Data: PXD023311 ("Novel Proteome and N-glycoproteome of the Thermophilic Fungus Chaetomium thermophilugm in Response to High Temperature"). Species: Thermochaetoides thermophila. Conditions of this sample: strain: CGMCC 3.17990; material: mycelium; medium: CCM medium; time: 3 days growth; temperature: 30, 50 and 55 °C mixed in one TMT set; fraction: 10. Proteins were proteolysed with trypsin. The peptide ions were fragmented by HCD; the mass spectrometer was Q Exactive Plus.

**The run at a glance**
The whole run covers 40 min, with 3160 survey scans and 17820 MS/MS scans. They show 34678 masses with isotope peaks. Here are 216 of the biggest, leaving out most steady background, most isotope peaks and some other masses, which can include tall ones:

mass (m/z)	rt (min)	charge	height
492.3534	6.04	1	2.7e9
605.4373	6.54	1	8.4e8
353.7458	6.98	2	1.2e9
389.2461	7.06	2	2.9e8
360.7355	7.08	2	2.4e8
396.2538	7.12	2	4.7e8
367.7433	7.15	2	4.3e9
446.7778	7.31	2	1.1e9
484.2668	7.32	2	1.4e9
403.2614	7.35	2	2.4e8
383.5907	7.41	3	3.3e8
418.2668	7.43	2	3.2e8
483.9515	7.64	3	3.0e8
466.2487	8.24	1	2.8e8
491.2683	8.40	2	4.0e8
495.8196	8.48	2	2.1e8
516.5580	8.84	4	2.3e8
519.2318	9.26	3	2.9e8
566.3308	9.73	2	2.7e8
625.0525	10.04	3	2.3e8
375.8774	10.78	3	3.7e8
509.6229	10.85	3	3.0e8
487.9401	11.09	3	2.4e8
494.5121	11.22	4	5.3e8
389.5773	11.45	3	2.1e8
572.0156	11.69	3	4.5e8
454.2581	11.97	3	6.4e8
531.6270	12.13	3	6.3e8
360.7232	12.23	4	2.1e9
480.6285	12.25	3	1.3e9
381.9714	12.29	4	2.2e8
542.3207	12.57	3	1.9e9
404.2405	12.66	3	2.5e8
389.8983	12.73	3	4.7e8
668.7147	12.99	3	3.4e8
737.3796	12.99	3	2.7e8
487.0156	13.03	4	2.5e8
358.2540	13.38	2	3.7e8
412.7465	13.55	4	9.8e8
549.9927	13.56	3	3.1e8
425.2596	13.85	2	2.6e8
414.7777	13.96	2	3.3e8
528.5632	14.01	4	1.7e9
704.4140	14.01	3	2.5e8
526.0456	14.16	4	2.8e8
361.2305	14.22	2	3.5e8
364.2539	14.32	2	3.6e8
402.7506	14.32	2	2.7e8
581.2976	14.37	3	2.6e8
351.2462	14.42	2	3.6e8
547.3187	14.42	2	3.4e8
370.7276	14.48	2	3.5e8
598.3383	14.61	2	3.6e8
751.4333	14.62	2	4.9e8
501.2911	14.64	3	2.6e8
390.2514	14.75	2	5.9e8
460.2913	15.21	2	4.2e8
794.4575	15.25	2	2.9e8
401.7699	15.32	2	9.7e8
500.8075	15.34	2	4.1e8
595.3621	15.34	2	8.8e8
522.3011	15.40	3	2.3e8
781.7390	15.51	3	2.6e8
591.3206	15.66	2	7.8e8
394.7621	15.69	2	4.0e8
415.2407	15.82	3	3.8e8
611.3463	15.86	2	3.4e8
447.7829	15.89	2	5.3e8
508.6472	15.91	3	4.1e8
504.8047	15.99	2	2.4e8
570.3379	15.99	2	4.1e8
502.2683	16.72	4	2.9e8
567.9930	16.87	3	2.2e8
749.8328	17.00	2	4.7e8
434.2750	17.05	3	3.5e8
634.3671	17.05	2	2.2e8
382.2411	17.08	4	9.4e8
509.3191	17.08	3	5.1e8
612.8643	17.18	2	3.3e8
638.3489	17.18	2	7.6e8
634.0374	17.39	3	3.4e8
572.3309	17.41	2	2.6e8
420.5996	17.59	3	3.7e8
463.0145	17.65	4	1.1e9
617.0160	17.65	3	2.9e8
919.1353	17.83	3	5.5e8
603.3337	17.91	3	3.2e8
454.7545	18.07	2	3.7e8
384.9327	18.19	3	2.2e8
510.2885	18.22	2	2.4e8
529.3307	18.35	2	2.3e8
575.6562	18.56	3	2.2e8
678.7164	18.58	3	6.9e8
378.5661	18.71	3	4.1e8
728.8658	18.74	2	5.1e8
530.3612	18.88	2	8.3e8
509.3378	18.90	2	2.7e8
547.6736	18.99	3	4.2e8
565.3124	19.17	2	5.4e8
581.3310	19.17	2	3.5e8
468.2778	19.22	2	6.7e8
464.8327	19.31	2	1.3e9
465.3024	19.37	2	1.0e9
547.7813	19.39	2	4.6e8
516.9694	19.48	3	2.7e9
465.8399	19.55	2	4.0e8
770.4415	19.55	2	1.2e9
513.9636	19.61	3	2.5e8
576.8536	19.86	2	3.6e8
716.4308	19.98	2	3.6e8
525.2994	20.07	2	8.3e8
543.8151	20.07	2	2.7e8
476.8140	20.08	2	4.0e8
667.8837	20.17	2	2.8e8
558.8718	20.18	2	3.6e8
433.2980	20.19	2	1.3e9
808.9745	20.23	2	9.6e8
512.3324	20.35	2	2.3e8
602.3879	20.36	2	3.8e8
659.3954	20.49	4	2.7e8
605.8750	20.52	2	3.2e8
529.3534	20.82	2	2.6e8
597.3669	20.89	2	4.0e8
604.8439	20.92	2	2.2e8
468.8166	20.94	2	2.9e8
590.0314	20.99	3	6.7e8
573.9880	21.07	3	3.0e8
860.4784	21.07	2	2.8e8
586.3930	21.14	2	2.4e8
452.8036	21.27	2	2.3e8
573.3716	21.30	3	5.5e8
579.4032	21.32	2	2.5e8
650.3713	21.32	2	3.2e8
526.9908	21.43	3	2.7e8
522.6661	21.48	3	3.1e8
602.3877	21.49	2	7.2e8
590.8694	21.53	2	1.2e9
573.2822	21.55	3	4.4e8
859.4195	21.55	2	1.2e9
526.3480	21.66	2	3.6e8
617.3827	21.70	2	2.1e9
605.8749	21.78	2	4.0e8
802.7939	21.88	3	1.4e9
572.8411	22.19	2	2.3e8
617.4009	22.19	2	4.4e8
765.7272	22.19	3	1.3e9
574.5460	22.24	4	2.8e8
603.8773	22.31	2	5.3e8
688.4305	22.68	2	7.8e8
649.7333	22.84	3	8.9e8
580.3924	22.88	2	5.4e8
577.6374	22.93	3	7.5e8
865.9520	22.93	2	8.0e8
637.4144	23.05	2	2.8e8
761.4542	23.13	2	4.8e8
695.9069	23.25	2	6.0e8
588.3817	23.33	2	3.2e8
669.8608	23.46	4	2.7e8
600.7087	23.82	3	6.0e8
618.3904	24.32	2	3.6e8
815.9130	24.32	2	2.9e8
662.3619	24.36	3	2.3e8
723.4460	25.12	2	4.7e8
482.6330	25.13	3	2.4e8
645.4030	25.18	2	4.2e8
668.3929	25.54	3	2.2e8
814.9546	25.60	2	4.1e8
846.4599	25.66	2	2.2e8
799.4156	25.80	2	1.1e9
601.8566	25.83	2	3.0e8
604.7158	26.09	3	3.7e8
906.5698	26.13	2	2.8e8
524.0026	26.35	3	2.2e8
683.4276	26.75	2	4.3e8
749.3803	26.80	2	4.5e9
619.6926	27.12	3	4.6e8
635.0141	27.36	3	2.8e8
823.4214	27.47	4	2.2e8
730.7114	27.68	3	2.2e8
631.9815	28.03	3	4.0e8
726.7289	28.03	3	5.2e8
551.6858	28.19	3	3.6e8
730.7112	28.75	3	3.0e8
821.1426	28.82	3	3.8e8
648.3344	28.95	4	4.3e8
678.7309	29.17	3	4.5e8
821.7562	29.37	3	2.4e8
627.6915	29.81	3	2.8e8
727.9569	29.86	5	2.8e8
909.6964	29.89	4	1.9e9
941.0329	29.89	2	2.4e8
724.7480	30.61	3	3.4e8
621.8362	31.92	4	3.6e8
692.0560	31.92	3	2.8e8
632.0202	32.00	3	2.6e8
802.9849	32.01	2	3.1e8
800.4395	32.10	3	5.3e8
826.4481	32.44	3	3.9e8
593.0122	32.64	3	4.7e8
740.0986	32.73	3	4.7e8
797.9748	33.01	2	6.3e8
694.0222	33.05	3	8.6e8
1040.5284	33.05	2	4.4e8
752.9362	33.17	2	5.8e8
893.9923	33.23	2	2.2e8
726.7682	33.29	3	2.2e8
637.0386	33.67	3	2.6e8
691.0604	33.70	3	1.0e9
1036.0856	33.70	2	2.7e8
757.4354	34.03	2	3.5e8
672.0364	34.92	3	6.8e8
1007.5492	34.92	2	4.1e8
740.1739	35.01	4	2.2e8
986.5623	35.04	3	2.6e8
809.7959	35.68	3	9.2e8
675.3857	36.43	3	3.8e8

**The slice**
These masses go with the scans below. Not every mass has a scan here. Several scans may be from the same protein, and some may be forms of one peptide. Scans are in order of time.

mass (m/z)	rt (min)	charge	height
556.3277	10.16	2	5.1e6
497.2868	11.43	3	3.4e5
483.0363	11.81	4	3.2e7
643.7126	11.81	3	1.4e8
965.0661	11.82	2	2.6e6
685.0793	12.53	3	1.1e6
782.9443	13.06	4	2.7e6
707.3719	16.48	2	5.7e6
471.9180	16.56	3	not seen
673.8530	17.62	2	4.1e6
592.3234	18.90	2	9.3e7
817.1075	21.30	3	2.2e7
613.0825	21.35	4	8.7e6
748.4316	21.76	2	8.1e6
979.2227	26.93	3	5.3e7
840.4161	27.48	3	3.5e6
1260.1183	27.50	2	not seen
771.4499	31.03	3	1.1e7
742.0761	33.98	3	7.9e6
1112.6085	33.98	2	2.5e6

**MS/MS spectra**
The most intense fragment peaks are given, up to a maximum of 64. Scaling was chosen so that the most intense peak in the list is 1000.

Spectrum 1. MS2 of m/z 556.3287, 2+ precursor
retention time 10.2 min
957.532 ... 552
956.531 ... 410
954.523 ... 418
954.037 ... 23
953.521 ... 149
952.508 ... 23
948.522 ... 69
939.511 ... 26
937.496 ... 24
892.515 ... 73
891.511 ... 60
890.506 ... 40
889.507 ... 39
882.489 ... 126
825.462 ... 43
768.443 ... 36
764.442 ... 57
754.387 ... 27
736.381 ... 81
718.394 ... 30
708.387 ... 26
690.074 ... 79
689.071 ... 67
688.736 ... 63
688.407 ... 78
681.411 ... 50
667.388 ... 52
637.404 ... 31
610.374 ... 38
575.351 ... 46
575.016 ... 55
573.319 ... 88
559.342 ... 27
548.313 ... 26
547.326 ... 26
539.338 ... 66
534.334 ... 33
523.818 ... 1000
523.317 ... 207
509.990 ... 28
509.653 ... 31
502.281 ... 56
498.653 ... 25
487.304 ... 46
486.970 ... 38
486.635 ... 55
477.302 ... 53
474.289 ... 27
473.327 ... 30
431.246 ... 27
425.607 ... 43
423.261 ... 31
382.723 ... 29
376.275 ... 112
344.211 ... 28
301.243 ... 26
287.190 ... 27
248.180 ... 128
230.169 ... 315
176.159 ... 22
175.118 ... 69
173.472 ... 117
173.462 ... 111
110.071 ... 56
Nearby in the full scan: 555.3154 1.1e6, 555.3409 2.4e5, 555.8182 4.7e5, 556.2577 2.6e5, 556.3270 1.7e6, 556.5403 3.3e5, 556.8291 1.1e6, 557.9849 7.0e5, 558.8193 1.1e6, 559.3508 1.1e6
Peak identities:
376.28	y1 +K(tmt)
539.34	y2 +Y
610.37	y3 +A
681.41	y4 +A
768.44	y5 +S
825.46	y6 +G
287.19	b1 +(tmt)-G
344.21	b2 +G
431.25	b3 +S
502.28	b4 +A
573.32	b5 +A
736.38	b6 +Y
474.29	a4
708.39	a6
547.33	prec-H2O^2
230.17	cleaved tag
Sequence: (tmt)-GGSAAYK(tmt)
Confidence in the match: 90%
Protein: Ribosome maturation protein SDO1 (CTHT_0026450, G0S6J6, Chaetomium thermophilum)

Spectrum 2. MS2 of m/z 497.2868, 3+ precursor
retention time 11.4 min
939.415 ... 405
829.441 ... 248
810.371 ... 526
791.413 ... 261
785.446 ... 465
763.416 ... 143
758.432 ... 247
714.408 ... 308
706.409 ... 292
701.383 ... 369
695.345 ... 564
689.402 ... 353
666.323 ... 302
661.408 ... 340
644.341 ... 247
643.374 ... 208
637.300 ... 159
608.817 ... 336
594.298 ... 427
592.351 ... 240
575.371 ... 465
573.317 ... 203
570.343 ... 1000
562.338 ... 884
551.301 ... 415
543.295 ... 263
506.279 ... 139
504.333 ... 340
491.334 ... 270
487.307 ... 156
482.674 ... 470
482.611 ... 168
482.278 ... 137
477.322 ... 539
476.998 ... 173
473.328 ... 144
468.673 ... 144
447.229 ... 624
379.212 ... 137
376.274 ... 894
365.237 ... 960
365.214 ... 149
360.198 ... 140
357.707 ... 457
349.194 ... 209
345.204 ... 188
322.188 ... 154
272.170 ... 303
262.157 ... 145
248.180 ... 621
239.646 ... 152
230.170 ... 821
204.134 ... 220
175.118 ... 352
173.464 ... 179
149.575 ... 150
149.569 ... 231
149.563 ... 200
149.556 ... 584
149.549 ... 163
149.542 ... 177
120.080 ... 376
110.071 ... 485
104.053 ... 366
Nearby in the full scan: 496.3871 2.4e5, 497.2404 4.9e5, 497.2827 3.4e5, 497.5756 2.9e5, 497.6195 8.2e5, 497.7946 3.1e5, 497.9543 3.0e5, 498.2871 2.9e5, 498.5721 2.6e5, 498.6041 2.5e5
Peak identities: -
Sequence: no confident match

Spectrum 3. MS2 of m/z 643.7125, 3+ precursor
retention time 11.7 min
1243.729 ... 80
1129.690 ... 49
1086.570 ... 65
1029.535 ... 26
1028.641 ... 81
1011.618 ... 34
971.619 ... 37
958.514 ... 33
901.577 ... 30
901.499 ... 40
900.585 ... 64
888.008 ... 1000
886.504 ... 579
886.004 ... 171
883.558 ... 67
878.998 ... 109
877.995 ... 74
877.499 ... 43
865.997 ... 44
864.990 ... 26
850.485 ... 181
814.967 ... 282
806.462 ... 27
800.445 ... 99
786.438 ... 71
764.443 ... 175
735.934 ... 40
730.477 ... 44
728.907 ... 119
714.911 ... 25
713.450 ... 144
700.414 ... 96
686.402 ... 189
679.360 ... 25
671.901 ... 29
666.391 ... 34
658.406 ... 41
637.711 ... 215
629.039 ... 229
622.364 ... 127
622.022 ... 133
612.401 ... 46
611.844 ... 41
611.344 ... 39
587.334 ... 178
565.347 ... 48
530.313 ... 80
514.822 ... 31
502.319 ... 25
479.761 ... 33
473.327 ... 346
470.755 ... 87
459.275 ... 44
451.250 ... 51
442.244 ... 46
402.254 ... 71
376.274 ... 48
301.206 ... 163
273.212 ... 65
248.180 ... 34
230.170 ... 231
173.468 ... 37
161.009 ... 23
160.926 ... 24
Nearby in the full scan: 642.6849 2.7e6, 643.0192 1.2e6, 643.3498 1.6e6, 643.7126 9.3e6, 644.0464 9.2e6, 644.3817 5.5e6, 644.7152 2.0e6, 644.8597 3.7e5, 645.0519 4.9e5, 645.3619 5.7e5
Peak identities:
376.27	y1 +K(tmt)
473.33	y2 +P
730.48	y4 +TR
900.59	y6 +GI
971.62	y7 +A
1028.64	y8 +G
514.82	y8^2
1129.69	y9 +T
565.35	y9^2
1243.73	y10 +N
622.36	y10^2
671.90	y11^2 +V
700.41	y12^2 +G
735.93	y13^2 +A
764.44	y14^2 +G
814.97	y15^2 +T
301.21	b1 +(tmt)-A
402.25	b2 +T
459.28	b3 +G
530.31	b4 +A
587.33	b5 +G
686.40	b6 +V
800.45	b7 +N
901.50	b8 +T
958.51	b9 +G
1086.57	b11 +AG
728.91	b14^2 +ITR
612.40	y3-NH3
713.45	y4-NH3
883.56	y6-NH3
1011.62	y8-NH3
273.21	a1
502.32	a4
658.41	a6
637.71	prec-H2O^3
230.17	cleaved tag
Sequence: (tmt)-ATGAGVNTGAGITRPK(tmt)
Confidence in the match: 99%
Protein: Uncharacterized protein (CTHT_0042140, G0SAG0, Chaetomium thermophilum)

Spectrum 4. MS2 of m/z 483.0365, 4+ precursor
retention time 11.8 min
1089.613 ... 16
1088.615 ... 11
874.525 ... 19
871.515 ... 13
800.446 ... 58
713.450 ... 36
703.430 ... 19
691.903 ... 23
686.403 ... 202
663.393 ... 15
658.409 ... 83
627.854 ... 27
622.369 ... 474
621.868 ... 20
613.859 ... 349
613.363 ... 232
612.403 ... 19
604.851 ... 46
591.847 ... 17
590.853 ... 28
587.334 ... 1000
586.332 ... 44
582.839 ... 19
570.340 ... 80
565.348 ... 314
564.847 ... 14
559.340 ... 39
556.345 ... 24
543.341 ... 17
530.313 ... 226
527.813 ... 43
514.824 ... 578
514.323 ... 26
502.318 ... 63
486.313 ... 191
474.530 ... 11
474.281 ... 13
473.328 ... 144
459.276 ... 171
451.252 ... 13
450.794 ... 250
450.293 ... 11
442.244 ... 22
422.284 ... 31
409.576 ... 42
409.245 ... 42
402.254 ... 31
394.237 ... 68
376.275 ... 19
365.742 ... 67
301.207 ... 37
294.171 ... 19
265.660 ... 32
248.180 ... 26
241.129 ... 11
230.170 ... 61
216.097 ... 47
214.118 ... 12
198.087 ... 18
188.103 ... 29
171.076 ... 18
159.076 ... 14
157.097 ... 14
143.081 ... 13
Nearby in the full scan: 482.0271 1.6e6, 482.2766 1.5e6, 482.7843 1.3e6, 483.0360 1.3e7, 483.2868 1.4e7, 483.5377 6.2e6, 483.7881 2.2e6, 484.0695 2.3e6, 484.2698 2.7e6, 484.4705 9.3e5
Same neutral mass as scan 3, at another charge and at about the same time. Recurring here: that scan's b5, b6, b7, y1, y2, y8^2, y9^2 and y10^2.
Peak identities:
376.28	y1 +K(tmt)
473.33	y2 +P
365.74	y4^2 +TR
422.28	y5^2 +I
450.79	y6^2 +G
486.31	y7^2 +A
514.82	y8^2 +G
565.35	y9^2 +T
622.37	y10^2 +N
301.21	b1 +(tmt)-A
402.25	b2 +T
459.28	b3 +G
530.31	b4 +A
587.33	b5 +G
686.40	b6 +V
800.45	b7 +N
612.40	y3-NH3
713.45	y4-NH3
556.35	y9-H2O^2
613.36	y10-H2O^2
613.86	y10-NH3^2
663.39	y11-NH3^2
691.90	y12-NH3^2
502.32	a4
559.34	a5
658.41	a6
157.10	internal GV
159.08	internal TG
188.10	internal NT-CO
198.09	internal NT-H2O
214.12	internal VN
216.10	internal NT
230.17	cleaved tag
Sequence: (tmt)-ATGAGVNTGAGITRPK(tmt)
Confidence in the match: 99%
Protein: Uncharacterized protein (CTHT_0042140, G0SAG0, Chaetomium thermophilum)

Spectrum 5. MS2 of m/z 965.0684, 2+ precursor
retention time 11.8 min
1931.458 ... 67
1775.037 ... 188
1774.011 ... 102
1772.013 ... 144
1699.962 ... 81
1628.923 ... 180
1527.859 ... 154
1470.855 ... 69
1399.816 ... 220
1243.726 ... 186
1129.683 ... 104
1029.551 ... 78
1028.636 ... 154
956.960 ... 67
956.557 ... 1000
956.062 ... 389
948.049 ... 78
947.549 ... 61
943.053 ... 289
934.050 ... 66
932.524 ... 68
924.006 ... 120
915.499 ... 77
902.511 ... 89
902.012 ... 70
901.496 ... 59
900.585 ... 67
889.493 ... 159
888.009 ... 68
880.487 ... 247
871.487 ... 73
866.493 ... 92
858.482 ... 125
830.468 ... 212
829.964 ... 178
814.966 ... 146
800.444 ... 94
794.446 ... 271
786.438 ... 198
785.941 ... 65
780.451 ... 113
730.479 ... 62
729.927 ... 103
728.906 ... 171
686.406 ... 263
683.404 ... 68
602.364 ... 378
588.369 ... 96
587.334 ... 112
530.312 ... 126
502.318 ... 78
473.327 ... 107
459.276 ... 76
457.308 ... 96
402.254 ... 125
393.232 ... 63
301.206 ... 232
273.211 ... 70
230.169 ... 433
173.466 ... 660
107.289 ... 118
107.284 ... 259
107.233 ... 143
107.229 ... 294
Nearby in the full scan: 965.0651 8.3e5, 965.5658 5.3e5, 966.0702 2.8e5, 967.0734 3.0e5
Same neutral mass as scan 4, at another charge and at about the same time. The peaks in common include that scan's b1, b2, b3, b4, b5, b6, b7 and y2.
Peak identities:
473.33	y2 +PK(tmt)
730.48	y4 +TR
900.59	y6 +GI
1028.64	y8 +GA
1129.68	y9 +T
1243.73	y10 +N
1399.82	y12 +GV
1470.86	y13 +A
1628.92	y15 +TG
814.97	y15^2
301.21	b1 +(tmt)-A
402.25	b2 +T
459.28	b3 +G
530.31	b4 +A
587.33	b5 +G
686.41	b6 +V
800.44	b7 +N
901.50	b8 +T
1029.55	b10 +GA
728.91	b14^2
273.21	a1
502.32	a4
956.06	prec-H2O^2
956.56	prec-NH3^2
230.17	cleaved tag
Sequence: (tmt)-ATGAGVNTGAGITRPK(tmt)
Confidence in the match: 99%
Protein: Uncharacterized protein (CTHT_0042140, G0SAG0, Chaetomium thermophilum)

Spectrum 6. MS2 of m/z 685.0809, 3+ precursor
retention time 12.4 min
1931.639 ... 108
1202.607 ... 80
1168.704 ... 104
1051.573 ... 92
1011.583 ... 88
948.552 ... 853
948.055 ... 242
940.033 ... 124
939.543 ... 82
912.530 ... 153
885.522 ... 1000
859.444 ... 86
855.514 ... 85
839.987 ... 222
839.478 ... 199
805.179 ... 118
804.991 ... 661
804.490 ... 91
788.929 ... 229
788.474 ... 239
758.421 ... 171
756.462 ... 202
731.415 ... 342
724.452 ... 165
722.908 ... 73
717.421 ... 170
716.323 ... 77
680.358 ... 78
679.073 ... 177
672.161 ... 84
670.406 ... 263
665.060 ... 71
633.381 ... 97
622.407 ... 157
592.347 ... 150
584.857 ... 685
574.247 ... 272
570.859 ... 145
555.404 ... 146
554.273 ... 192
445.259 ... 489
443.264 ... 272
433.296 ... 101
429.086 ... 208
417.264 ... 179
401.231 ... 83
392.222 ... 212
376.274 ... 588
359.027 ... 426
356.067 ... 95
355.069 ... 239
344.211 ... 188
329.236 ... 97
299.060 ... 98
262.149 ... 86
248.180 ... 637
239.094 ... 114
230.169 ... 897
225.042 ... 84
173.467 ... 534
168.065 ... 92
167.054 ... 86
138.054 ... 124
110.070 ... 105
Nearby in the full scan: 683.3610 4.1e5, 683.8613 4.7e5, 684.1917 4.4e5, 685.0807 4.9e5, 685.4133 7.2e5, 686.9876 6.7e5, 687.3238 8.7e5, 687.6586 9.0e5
Peak identities:
376.27	y1 +K(tmt)
592.35	y3 +TD
788.47	y5 +PV
885.52	y6 +P
443.26	y6^2
756.46	y10^2
804.99	y11^2 +P
855.51	y12^2 +T
344.21	b1 +(tmt)-N
445.26	b2 +T
1168.70	b7
584.86	b7^2
633.38	b8^2 +P
839.48	b12^2
417.26	a2
679.07	prec-H2O^3
724.45	internal PPATK(tmt)
230.17	cleaved tag
839.99	b12^2 13C
Sequence: (tmt)-NTPPATK(tmt)PPVTDK(tmt)
Confidence in the match: 99%
Protein: Uncharacterized protein (CTHT_0001120, G0RYZ5, Chaetomium thermophilum)

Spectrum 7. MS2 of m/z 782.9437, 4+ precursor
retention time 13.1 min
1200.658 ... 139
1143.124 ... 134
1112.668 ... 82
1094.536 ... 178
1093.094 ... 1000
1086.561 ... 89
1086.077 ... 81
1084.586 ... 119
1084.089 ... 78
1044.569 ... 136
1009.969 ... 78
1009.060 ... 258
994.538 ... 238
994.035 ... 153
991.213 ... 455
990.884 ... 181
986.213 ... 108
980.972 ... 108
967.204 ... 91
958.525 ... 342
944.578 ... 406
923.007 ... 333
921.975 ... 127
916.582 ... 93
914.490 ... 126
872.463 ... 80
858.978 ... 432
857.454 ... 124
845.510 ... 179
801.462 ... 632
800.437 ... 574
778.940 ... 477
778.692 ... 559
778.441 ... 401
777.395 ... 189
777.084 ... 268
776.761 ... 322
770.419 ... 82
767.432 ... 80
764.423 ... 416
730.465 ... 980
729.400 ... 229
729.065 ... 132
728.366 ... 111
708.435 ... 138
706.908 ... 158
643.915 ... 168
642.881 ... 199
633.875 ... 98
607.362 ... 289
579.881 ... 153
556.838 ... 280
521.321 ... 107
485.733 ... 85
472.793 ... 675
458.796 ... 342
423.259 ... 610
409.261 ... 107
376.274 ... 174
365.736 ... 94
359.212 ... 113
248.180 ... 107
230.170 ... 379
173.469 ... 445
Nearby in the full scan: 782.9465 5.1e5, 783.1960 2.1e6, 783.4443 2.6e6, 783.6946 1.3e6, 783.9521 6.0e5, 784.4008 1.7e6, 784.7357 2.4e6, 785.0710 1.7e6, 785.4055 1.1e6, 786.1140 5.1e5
Peak identities:
376.27	y1 +K(tmt)
730.47	y5
365.74	y5^2
579.88	y7^2 +K(tmt)A
643.92	y8^2 +Q
708.44	y9^2 +E
801.46	y11^2 +GE
858.98	y12^2 +D
923.01	y13^2 +Q
958.53	y14^2 +A
1044.57	y16^2 +AT
1093.09	y17^2 +P
729.07	y17^3
845.51	b3 +(tmt)-K(tmt)EE
423.26	b3^2
944.58	b4 +V
472.79	b4^2
521.32	b5^2 +P
1112.67	b6 +A
556.84	b6^2
607.36	b7^2 +T
642.88	b8^2 +A
706.91	b9^2 +Q
764.42	b10^2 +D
857.45	b12^2 +GE
921.98	b13^2 +E
776.76	b15^3 +QK(tmt)
800.44	b16^3 +A
914.49	y13-NH3^2
1084.09	y17-H2O^2
1084.59	y17-NH3^2
633.88	b8-H2O^2
916.58	a4
778.44	prec-H2O^4
778.69	prec-NH3^4
230.17	cleaved tag
729.40	y17^3 13C
778.94	prec-NH3^4 13C
Sequence: (tmt)-K(tmt)EEVPATAQDGEEQK(tmt)APGTVK(tmt)
Confidence in the match: 99%
Protein: Ribosome maturation protein SDO1 (CTHT_0026450, G0S6J6, Chaetomium thermophilum)

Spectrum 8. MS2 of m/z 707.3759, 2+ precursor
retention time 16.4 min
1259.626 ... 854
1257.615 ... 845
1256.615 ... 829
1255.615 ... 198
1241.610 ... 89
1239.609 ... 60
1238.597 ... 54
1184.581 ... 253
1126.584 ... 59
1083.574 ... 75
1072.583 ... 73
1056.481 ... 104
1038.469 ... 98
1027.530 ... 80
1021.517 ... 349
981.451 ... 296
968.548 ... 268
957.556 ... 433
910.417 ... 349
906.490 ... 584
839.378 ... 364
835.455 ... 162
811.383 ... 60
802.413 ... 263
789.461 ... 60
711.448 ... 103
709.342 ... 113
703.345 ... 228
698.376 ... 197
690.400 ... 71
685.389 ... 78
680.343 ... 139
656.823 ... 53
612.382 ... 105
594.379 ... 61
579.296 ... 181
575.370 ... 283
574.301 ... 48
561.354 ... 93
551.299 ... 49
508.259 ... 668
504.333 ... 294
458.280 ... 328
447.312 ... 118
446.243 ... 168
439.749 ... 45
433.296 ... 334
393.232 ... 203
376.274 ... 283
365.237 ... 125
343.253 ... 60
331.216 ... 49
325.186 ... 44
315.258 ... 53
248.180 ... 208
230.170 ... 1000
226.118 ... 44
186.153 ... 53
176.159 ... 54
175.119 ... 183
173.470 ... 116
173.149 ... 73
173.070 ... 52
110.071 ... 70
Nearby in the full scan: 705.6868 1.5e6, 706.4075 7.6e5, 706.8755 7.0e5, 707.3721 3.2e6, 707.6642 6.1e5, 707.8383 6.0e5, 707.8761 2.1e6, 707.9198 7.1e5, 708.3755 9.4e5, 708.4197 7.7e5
Peak identities:
376.27	y1 +K(tmt)
433.30	y2 +G
504.33	y3 +A
575.37	y4 +A
835.46	y6 +EM
906.49	y7 +A
1021.52	y8 +D
393.23	b1 +(tmt)-Y
508.26	b2 +D
579.30	b3 +A
839.38	b5 +EM
910.42	b6 +A
981.45	b7 +A
1038.47	b8 +G
365.24	a1
551.30	a3
811.38	a5
698.38	prec-H2O^2
230.17	cleaved tag
Sequence: (tmt)-YDAEMAAGK(tmt)
Confidence in the match: 99%
Protein: Alpha/beta hydrolase fold-3 domain-containing protein (CTHT_0018570, G0S2V0, Chaetomium thermophilum)
Probably mixed in: (tmt)-IDPAVEGGAK(tmt) (2+, m/z 707.92): y2 447.31, b2 458.28, y4 561.35, y5 690.40, y6 789.46, y8 957.56, y9 1072.58

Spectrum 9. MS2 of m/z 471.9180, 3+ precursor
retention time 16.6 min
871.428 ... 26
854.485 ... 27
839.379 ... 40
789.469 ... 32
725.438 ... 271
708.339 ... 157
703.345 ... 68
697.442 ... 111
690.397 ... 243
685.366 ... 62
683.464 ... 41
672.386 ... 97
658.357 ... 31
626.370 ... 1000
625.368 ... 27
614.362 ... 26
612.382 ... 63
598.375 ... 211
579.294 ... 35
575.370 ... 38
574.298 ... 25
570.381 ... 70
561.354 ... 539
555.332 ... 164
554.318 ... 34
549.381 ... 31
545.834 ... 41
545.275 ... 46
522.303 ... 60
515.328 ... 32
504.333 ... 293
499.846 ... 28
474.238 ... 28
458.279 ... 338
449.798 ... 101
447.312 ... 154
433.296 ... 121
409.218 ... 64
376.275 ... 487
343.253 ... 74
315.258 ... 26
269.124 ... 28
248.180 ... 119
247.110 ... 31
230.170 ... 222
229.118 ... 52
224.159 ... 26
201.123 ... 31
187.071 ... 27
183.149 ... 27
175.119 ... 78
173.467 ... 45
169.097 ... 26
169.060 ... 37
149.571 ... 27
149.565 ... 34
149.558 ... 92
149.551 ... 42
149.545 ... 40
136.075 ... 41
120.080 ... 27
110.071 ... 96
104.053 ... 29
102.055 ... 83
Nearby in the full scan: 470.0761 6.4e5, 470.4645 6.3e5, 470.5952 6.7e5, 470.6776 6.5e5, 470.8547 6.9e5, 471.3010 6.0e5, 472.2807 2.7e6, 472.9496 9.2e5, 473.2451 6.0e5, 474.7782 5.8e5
Same neutral mass as scan 8, in a different charge state and at about the same time. The peaks in common include scan 8's b3, b5, y1, y2, y3 and y4.
Peak identities:
376.28	y1 +K(tmt)
433.30	y2 +G
504.33	y3 +A
575.37	y4 +A
579.29	b3 +(tmt)-YDA
708.34	b4 +E
839.38	b5 +M
102.06	E immonium
104.05	M immonium
136.08	Y immonium
230.17	cleaved tag
Sequence: (tmt)-YDAEMAAGK(tmt)
Confidence in the match: 99%
Protein: Alpha/beta hydrolase fold-3 domain-containing protein (CTHT_0018570, G0S2V0, Chaetomium thermophilum)

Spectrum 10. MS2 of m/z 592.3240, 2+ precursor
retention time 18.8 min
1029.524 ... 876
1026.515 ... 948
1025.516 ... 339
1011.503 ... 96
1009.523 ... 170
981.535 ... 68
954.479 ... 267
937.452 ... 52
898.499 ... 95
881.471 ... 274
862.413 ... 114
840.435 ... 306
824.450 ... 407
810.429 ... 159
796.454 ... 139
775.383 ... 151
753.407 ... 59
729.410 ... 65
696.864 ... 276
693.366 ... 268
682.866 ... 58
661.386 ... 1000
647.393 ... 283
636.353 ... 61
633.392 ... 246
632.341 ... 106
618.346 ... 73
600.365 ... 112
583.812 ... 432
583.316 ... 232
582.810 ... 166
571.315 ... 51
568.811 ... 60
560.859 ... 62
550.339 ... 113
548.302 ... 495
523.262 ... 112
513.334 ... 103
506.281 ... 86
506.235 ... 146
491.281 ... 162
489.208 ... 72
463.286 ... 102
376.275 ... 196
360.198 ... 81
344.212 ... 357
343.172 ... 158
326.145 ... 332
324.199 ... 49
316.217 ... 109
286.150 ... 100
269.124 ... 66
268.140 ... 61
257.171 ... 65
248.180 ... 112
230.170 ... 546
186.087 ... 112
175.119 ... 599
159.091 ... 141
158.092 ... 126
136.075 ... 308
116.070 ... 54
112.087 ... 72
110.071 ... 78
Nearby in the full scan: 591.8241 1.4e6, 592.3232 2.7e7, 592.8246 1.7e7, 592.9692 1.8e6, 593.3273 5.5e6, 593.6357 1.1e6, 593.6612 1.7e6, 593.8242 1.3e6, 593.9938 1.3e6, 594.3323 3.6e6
Peak identities:
175.12	y1 +R
360.20	y3 +GQ
523.26	y4 +Y
693.37	y6 +GL
840.44	y7 +F
344.21	b1 +(tmt)-N
491.28	b2 +F
548.30	b3 +G
661.39	b4 +L
824.45	b5 +Y
881.47	b6 +G
1009.52	b7 +Q
158.09	y1-NH3
286.15	y2-NH3
343.17	y3-NH3
506.24	y4-NH3
316.22	a1
463.29	a2
633.39	a4
796.45	a5
981.54	a7
583.32	prec-H2O^2
583.81	prec-NH3^2
186.09	internal GQ
112.09	R-NH3 immonium
136.08	Y immonium
230.17	cleaved tag
Sequence: (tmt)-NFGLYGQR
Confidence in the match: 99%
Protein: Aspartate aminotransferase (CTHT_0031520, G0S4M3, Chaetomium thermophilum)

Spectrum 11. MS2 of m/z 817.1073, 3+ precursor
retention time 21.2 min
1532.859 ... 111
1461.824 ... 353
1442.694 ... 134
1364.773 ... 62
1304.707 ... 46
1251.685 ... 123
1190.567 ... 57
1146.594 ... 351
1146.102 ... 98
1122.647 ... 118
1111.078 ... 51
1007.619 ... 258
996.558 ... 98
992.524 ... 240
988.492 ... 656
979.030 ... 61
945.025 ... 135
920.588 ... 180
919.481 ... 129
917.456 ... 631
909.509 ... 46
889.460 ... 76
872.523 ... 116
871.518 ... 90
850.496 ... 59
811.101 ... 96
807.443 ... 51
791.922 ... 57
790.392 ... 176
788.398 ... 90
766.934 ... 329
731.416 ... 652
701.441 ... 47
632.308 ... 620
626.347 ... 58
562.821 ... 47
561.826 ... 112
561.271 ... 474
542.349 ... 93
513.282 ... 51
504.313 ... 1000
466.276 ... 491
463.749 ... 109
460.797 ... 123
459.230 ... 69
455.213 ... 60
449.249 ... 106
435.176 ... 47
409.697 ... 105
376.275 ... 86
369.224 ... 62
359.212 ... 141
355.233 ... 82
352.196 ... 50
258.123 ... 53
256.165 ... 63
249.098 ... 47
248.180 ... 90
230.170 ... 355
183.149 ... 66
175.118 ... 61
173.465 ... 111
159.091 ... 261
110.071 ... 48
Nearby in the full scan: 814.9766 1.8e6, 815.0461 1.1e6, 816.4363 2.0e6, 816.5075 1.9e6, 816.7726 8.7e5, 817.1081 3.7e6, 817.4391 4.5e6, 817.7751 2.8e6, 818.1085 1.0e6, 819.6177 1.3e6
Peak identities:
175.12	y1 +R
369.22	y3 +PP
466.28	y4 +P
920.59	y6 +PK(tmt)
460.80	y6^2
1007.62	y7 +S
504.31	y7^2
1122.65	y8 +D
561.83	y8^2
1251.69	y9 +E
626.35	y9^2
1364.77	y10 +I
1461.82	y11 +P
731.42	y11^2
1532.86	y12 +A
766.93	y12^2
909.51	y14^2 +WV
945.03	y15^2 +A
359.21	b1 +(tmt)-E
561.27	b3 +SD
632.31	b4 +A
917.46	b6 +WV
988.49	b7 +A
1442.69	b11
992.52	b14^2 +SPK(tmt)
352.20	y3-NH3
449.25	y4-NH3
889.46	a6
811.10	prec-H2O^3
258.12	internal AW
455.21	internal PIED
542.35	internal SPK(tmt)
159.09	W immonium
230.17	cleaved tag
Sequence: (tmt)-ESDAWVAPIEDSPK(tmt)PPPR
Confidence in the match: 99%
Protein: 6-phosphogluconolactonase (CTHT_0025400, G0S5Y8, Chaetomium thermophilum)

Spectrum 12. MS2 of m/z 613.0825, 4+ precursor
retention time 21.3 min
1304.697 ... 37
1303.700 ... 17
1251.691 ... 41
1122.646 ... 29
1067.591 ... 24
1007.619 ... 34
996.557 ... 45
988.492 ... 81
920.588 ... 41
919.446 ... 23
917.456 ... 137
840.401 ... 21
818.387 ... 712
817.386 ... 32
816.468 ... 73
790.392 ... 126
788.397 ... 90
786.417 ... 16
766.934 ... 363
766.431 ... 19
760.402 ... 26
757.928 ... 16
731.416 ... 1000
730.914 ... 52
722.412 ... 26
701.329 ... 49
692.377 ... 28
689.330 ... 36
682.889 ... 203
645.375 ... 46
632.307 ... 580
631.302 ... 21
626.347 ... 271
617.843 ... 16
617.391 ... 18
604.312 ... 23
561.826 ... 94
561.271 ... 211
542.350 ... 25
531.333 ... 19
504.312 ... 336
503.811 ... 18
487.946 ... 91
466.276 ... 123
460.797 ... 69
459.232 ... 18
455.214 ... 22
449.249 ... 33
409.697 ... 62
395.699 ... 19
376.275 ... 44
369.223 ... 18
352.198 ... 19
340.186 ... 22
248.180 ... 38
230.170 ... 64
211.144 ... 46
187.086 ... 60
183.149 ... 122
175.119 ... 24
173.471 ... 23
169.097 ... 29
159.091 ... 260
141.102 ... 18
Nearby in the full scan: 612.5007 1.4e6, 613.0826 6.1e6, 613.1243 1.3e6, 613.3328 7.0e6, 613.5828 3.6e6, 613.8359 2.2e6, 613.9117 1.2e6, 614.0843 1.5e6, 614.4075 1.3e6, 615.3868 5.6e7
The same neutral mass as scan 11, in a different charge state and at about the same time. The peaks in common include scan 11's y7, y7^2, y8, y8^2, y9, y9^2, y11^2 and y12^2.
Peak identities:
175.12	y1 +R
369.22	y3 +PP
466.28	y4 +P
920.59	y6 +PK(tmt)
460.80	y6^2
1007.62	y7 +S
504.31	y7^2
1122.65	y8 +D
561.83	y8^2
1251.69	y9 +E
626.35	y9^2
682.89	y10^2 +I
731.42	y11^2 +P
487.95	y11^3
766.93	y12^2 +A
816.47	y13^2 +V
561.27	b3 +(tmt)-ESD
632.31	b4 +A
818.39	b5 +W
917.46	b6 +V
988.49	b7 +A
352.20	y3-NH3
449.25	y4-NH3
722.41	y11-H2O^2
757.93	y12-H2O^2
604.31	a4
790.39	a5
141.10	internal AP-CO
169.10	internal AP
183.15	internal PI-CO
211.14	internal PI
340.19	internal PIE
455.21	internal PIED
542.35	internal SPK(tmt)
159.09	W immonium
230.17	cleaved tag
Sequence: (tmt)-ESDAWVAPIEDSPK(tmt)PPPR
Confidence in the match: 99%
Protein: 6-phosphogluconolactonase (CTHT_0025400, G0S5Y8, Chaetomium thermophilum)

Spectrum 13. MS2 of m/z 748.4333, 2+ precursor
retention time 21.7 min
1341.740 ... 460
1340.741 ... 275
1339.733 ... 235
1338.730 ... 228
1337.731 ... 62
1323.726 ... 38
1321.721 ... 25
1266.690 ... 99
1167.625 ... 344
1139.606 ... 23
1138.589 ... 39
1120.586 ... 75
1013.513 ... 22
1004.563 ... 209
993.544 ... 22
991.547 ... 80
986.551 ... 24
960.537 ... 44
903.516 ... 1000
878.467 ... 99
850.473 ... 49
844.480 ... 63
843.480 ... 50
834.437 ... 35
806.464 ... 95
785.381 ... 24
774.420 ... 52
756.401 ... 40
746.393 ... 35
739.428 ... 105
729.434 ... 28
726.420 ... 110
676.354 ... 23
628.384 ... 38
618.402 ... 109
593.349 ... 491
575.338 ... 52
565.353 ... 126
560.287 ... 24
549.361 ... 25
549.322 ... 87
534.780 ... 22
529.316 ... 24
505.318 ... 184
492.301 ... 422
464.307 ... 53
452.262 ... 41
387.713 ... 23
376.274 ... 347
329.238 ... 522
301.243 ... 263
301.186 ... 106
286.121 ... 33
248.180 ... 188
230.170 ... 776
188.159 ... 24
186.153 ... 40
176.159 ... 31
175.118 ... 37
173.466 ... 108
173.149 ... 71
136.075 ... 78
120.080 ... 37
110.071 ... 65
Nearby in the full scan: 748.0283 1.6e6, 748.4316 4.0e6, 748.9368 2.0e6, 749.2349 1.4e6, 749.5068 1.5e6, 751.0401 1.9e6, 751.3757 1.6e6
Peak identities:
376.27	y1 +K(tmt)
505.32	y2 +E
618.40	y3 +I
806.46	y5 +GM
903.52	y6 +P
452.26	y6^2
1004.56	y7 +T
1167.63	y8 +Y
329.24	b1 +(tmt)-V
492.30	b2 +Y
593.35	b3 +T
878.47	b6 +PGM
991.55	b7 +I
1120.59	b8 +E
986.55	y7-H2O
575.34	b3-H2O
301.24	a1
464.31	a2
565.35	a3
850.47	a6
739.43	prec-H2O^2
286.12	internal PGM
136.08	Y immonium
230.17	cleaved tag
Sequence: (tmt)-VYTPGMIEK(tmt)
Confidence in the match: 99%
Protein: Ribosome maturation protein SDO1 (CTHT_0026450, G0S6J6, Chaetomium thermophilum)

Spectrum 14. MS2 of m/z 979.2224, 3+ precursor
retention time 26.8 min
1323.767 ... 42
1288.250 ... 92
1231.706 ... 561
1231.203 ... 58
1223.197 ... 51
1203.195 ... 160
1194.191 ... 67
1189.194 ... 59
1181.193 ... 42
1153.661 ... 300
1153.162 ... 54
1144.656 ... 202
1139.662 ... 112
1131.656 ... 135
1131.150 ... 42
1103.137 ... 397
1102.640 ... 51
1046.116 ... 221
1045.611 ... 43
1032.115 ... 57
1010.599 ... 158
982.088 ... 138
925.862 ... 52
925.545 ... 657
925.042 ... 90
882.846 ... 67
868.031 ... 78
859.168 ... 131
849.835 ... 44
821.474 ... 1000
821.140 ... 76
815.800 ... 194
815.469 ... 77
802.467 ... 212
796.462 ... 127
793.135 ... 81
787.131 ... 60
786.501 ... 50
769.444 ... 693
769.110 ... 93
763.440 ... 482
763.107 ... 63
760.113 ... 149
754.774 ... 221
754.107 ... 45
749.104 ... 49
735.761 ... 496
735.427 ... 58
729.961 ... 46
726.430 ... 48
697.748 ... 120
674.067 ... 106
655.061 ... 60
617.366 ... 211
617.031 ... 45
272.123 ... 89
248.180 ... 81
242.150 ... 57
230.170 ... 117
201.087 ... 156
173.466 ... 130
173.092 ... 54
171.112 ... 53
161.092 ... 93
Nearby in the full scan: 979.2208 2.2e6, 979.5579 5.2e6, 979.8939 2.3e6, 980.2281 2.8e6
Peak identities: -
Sequence: no peptide assigned

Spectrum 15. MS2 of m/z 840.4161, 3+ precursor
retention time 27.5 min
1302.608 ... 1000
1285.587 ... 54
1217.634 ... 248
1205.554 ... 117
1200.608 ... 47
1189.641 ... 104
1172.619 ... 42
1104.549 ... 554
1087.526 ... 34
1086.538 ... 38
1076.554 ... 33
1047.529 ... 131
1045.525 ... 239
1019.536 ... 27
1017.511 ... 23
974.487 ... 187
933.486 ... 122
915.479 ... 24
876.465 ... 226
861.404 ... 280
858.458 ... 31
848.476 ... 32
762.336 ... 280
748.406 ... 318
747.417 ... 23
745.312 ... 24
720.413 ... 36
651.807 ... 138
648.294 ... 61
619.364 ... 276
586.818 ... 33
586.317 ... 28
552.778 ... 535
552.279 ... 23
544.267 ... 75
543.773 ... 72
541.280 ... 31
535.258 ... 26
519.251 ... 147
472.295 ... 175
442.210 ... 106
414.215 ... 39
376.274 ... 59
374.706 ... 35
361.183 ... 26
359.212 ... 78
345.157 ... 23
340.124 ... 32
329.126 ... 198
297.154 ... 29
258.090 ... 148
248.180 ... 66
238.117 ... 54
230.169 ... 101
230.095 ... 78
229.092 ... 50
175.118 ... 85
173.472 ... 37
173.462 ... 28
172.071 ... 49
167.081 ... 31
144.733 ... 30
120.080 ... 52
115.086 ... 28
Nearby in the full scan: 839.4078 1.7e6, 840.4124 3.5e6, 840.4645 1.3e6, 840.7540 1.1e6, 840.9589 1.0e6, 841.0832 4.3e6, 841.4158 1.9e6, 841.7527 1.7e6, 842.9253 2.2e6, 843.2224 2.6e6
Peak identities:
175.12	y1 +R
361.18	y3 +GE
519.25	y5 +GT
648.29	y6 +E
762.34	y7 +N
861.40	y8 +V
974.49	y9 +L
1045.53	y10 +A
1205.55	y11 +C(cam)
1302.61	y12 +P
651.81	y12^2
359.21	b1 +(tmt)-E
472.30	b2 +I
619.36	b3 +F
748.41	b4 +E
876.47	b5 +Q
933.49	b6 +G
1047.53	b7 +N
1104.55	b8 +G
1217.63	b9 +L
745.31	y7-NH3
1285.59	y12-NH3
858.46	b5-H2O
915.48	b6-H2O
1086.54	b8-H2O
1087.53	b8-NH3
1200.61	b9-NH3
720.41	a4
1019.54	a7
1076.55	a8
1189.64	a9
172.07	internal GN
229.09	internal GNG
230.10	internal PC(cam)-CO
258.09	internal PC(cam)
329.13	internal PC(cam)A
345.16	internal C(cam)AL
442.21	internal LPC(cam)A
541.28	internal PC(cam)ALV
120.08	F immonium
230.17	cleaved tag
Sequence: (tmt)-EIFEQGNGLPC(cam)ALVNEGTGER
Confidence in the match: 99%
Protein: 6-phosphogluconolactonase (CTHT_0025400, G0S5Y8, Chaetomium thermophilum)

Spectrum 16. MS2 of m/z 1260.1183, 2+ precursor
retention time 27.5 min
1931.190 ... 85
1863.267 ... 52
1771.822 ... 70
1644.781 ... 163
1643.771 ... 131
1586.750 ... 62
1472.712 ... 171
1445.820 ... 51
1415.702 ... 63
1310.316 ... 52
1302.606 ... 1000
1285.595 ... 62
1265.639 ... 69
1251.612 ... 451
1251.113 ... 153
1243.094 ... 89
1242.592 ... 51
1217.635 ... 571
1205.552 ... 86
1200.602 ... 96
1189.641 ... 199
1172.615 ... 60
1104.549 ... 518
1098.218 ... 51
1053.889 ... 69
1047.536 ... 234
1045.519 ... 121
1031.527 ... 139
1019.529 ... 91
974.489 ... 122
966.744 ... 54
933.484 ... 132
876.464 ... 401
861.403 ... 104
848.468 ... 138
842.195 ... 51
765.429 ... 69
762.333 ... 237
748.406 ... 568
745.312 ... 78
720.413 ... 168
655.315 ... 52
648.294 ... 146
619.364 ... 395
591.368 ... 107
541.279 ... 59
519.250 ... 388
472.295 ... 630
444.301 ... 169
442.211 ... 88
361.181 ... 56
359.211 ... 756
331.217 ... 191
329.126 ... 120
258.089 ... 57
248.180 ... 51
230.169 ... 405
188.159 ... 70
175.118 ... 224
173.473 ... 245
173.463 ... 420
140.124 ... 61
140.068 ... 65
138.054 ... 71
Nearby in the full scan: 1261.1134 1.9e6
Same neutral mass as scan 15, at another charge and at about the same time. Recurring here: that scan's y5, y6, y7, y8, y9, y10, y11 and y12.
Peak identities:
175.12	y1 +R
361.18	y3 +GE
519.25	y5 +GT
648.29	y6 +E
762.33	y7 +N
861.40	y8 +V
974.49	y9 +L
1045.52	y10 +A
1205.55	y11 +C(cam)
1302.61	y12 +P
1415.70	y13 +L
1472.71	y14 +G
1586.75	y15 +N
1643.77	y16 +G
1771.82	y17 +Q
359.21	b1 +(tmt)-E
472.30	b2 +I
619.36	b3 +F
748.41	b4 +E
876.46	b5 +Q
933.48	b6 +G
1047.54	b7 +N
1104.55	b8 +G
1217.64	b9 +L
745.31	y7-NH3
1200.60	b9-NH3
331.22	a1
444.30	a2
591.37	a3
720.41	a4
848.47	a5
1019.53	a7
1189.64	a9
1251.11	prec-H2O^2
1251.61	prec-NH3^2
258.09	internal PC(cam)
329.13	internal PC(cam)A
442.21	internal LPC(cam)A
541.28	internal PC(cam)ALV
230.17	cleaved tag
1644.78	y16 13C
Sequence: (tmt)-EIFEQGNGLPC(cam)ALVNEGTGER
Confidence in the match: 99%
Protein: 6-phosphogluconolactonase (CTHT_0025400, G0S5Y8, Chaetomium thermophilum)

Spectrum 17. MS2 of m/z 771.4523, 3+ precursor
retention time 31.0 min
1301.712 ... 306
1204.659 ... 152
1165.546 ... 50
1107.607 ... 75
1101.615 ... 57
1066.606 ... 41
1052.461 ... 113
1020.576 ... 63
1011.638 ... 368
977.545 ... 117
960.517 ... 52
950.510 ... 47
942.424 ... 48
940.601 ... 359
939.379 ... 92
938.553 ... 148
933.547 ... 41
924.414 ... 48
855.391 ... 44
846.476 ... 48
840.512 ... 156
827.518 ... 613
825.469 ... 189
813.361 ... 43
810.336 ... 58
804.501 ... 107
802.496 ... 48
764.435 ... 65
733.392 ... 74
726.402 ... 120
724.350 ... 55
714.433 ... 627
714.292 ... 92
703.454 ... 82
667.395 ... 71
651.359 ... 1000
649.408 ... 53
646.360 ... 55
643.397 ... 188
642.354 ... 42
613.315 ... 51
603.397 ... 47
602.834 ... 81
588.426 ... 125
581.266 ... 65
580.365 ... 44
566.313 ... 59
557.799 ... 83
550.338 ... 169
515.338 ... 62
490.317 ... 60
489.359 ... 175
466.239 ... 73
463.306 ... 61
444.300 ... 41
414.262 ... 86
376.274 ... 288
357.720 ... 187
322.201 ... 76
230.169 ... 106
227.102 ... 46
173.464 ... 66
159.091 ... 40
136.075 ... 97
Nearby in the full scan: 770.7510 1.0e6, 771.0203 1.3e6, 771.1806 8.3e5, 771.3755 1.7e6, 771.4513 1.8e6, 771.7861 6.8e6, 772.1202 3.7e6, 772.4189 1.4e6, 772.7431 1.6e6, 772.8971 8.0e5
Peak identities:
376.27	y1 +K(tmt)
489.36	y2 +I
588.43	y3 +V
703.45	y4 +D
804.50	y5 +T
933.55	y6 +E
1020.58	y7 +S
1107.61	y8 +S
1204.66	y9 +P
602.83	y9^2
1301.71	y10 +P
651.36	y10^2
444.30	b2 +(tmt)-TL
515.34	b3 +A
643.40	b4 +Q
714.43	b5 +A
827.52	b6 +L
940.60	b7 +L
1011.64	b8 +A
642.35	y10-H2O^2
230.17	cleaved tag
Sequence: (tmt)-TLAQALLAPPSSETDVIK(tmt)
Confidence in the match: 99%
Protein: 6-phosphogluconolactonase (CTHT_0025400, G0S5Y8, Chaetomium thermophilum)

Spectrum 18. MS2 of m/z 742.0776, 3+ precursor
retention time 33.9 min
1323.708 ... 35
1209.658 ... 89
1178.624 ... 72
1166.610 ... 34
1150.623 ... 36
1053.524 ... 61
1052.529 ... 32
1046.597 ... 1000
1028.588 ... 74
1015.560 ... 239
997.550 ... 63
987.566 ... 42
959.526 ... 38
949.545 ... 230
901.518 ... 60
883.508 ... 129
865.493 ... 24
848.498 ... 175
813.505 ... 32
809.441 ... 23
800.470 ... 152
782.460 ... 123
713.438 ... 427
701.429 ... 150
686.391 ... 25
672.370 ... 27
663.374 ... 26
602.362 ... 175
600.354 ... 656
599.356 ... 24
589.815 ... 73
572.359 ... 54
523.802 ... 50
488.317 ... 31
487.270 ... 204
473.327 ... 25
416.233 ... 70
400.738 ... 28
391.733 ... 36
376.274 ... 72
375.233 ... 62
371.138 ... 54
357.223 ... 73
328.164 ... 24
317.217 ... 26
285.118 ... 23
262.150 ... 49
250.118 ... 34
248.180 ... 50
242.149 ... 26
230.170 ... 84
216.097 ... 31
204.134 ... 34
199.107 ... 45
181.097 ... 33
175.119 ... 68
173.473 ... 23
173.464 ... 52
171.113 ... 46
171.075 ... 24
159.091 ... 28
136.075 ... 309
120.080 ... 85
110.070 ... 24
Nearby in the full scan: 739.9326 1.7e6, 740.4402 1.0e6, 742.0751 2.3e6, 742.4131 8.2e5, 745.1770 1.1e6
Peak identities:
175.12	y1 +R
262.15	y2 +S
375.23	y3 +L
488.32	y4 +I
602.36	y5 +N
701.43	y6 +V
848.50	y7 +F
949.55	y8 +T
1046.60	y9 +P
523.80	y9^2
1209.66	y10 +Y
1323.71	y11 +N
416.23	b2 +(tmt)-AD
487.27	b3 +A
600.35	b4 +I
713.44	b5 +L
800.47	b6 +S
901.52	b7 +T
1015.56	b8 +N
1178.62	b9 +Y
357.22	y3-H2O
1028.59	y9-H2O
782.46	b6-H2O
883.51	b7-H2O
997.55	b8-H2O
572.36	a4
987.57	a8
1150.62	a9
171.11	internal PT-CO
181.10	internal PT-H2O
199.11	internal PT
216.10	internal TN
672.37	internal PTFVNI
120.08	F immonium
136.08	Y immonium
230.17	cleaved tag
Sequence: (tmt)-ADAILSTNYPTFVNILSR
Confidence in the match: 99%
Protein: General negative regulator of transcription subunit 1 (CTHT_0042750, G0SAL9, Chaetomium thermophilum)

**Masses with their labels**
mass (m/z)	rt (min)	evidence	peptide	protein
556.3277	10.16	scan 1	(tmt)-GGSAAYK(tmt)	Ribosome maturation protein SDO1 (G0S6J6)
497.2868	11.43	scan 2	unknown	-
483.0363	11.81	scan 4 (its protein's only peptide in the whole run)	(tmt)-ATGAGVNTGAGITRPK(tmt)	Uncharacterized protein (G0SAG0) (rests on one peptide)
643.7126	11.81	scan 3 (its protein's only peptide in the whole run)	(tmt)-ATGAGVNTGAGITRPK(tmt)	Uncharacterized protein (G0SAG0) (rests on one peptide)
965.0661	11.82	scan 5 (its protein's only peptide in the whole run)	(tmt)-ATGAGVNTGAGITRPK(tmt)	Uncharacterized protein (G0SAG0) (rests on one peptide)
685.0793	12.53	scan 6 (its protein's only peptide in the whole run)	(tmt)-NTPPATK(tmt)PPVTDK(tmt)	Uncharacterized protein (G0RYZ5) (rests on one peptide)
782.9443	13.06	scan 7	(tmt)-K(tmt)EEVPATAQDGEEQK(tmt)APGTVK(tmt)	Ribosome maturation protein SDO1 (G0S6J6)
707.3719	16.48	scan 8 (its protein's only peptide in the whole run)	(tmt)-YDAEMAAGK(tmt)	Alpha/beta hydrolase fold-3 domain-containing protein (G0S2V0) (rests on one peptide)
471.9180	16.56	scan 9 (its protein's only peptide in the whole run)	(tmt)-YDAEMAAGK(tmt)	Alpha/beta hydrolase fold-3 domain-containing protein (G0S2V0) (rests on one peptide)
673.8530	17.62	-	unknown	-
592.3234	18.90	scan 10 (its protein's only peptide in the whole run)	(tmt)-NFGLYGQR	Aspartate aminotransferase (G0S4M3) (rests on one peptide)
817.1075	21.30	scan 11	(tmt)-ESDAWVAPIEDSPK(tmt)PPPR	6-phosphogluconolactonase (G0S5Y8)
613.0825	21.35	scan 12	(tmt)-ESDAWVAPIEDSPK(tmt)PPPR	6-phosphogluconolactonase (G0S5Y8)
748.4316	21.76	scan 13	(tmt)-VYTPGMIEK(tmt)	Ribosome maturation protein SDO1 (G0S6J6)
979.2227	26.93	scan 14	unknown	-
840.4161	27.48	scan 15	(tmt)-EIFEQGNGLPC(cam)ALVNEGTGER	6-phosphogluconolactonase (G0S5Y8)
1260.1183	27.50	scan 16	(tmt)-EIFEQGNGLPC(cam)ALVNEGTGER	6-phosphogluconolactonase (G0S5Y8)
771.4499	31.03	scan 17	(tmt)-TLAQALLAPPSSETDVIK(tmt)	6-phosphogluconolactonase (G0S5Y8)
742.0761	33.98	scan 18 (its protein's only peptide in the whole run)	(tmt)-ADAILSTNYPTFVNILSR	General negative regulator of transcription subunit 1 (G0SAL9) (rests on one peptide)
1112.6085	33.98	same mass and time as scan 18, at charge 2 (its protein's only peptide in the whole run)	(tmt)-ADAILSTNYPTFVNILSR	General negative regulator of transcription subunit 1 (G0SAL9) (rests on one peptide)

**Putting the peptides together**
- Scans 1, 7 and 13: 3 peptides of Ribosome maturation protein SDO1 (CTHT_0026450, G0S6J6, Chaetomium thermophilum). These scans cover residues 128-136, 242-248 and 271-291 of its 350 residues.
- Scans 11, 12, 15, 16 and 17: 3 peptides of 6-phosphogluconolactonase (CTHT_0025400, G0S5Y8, Chaetomium thermophilum). These scans cover residues 50-67, 172-189 and 219-239 of its 261 residues.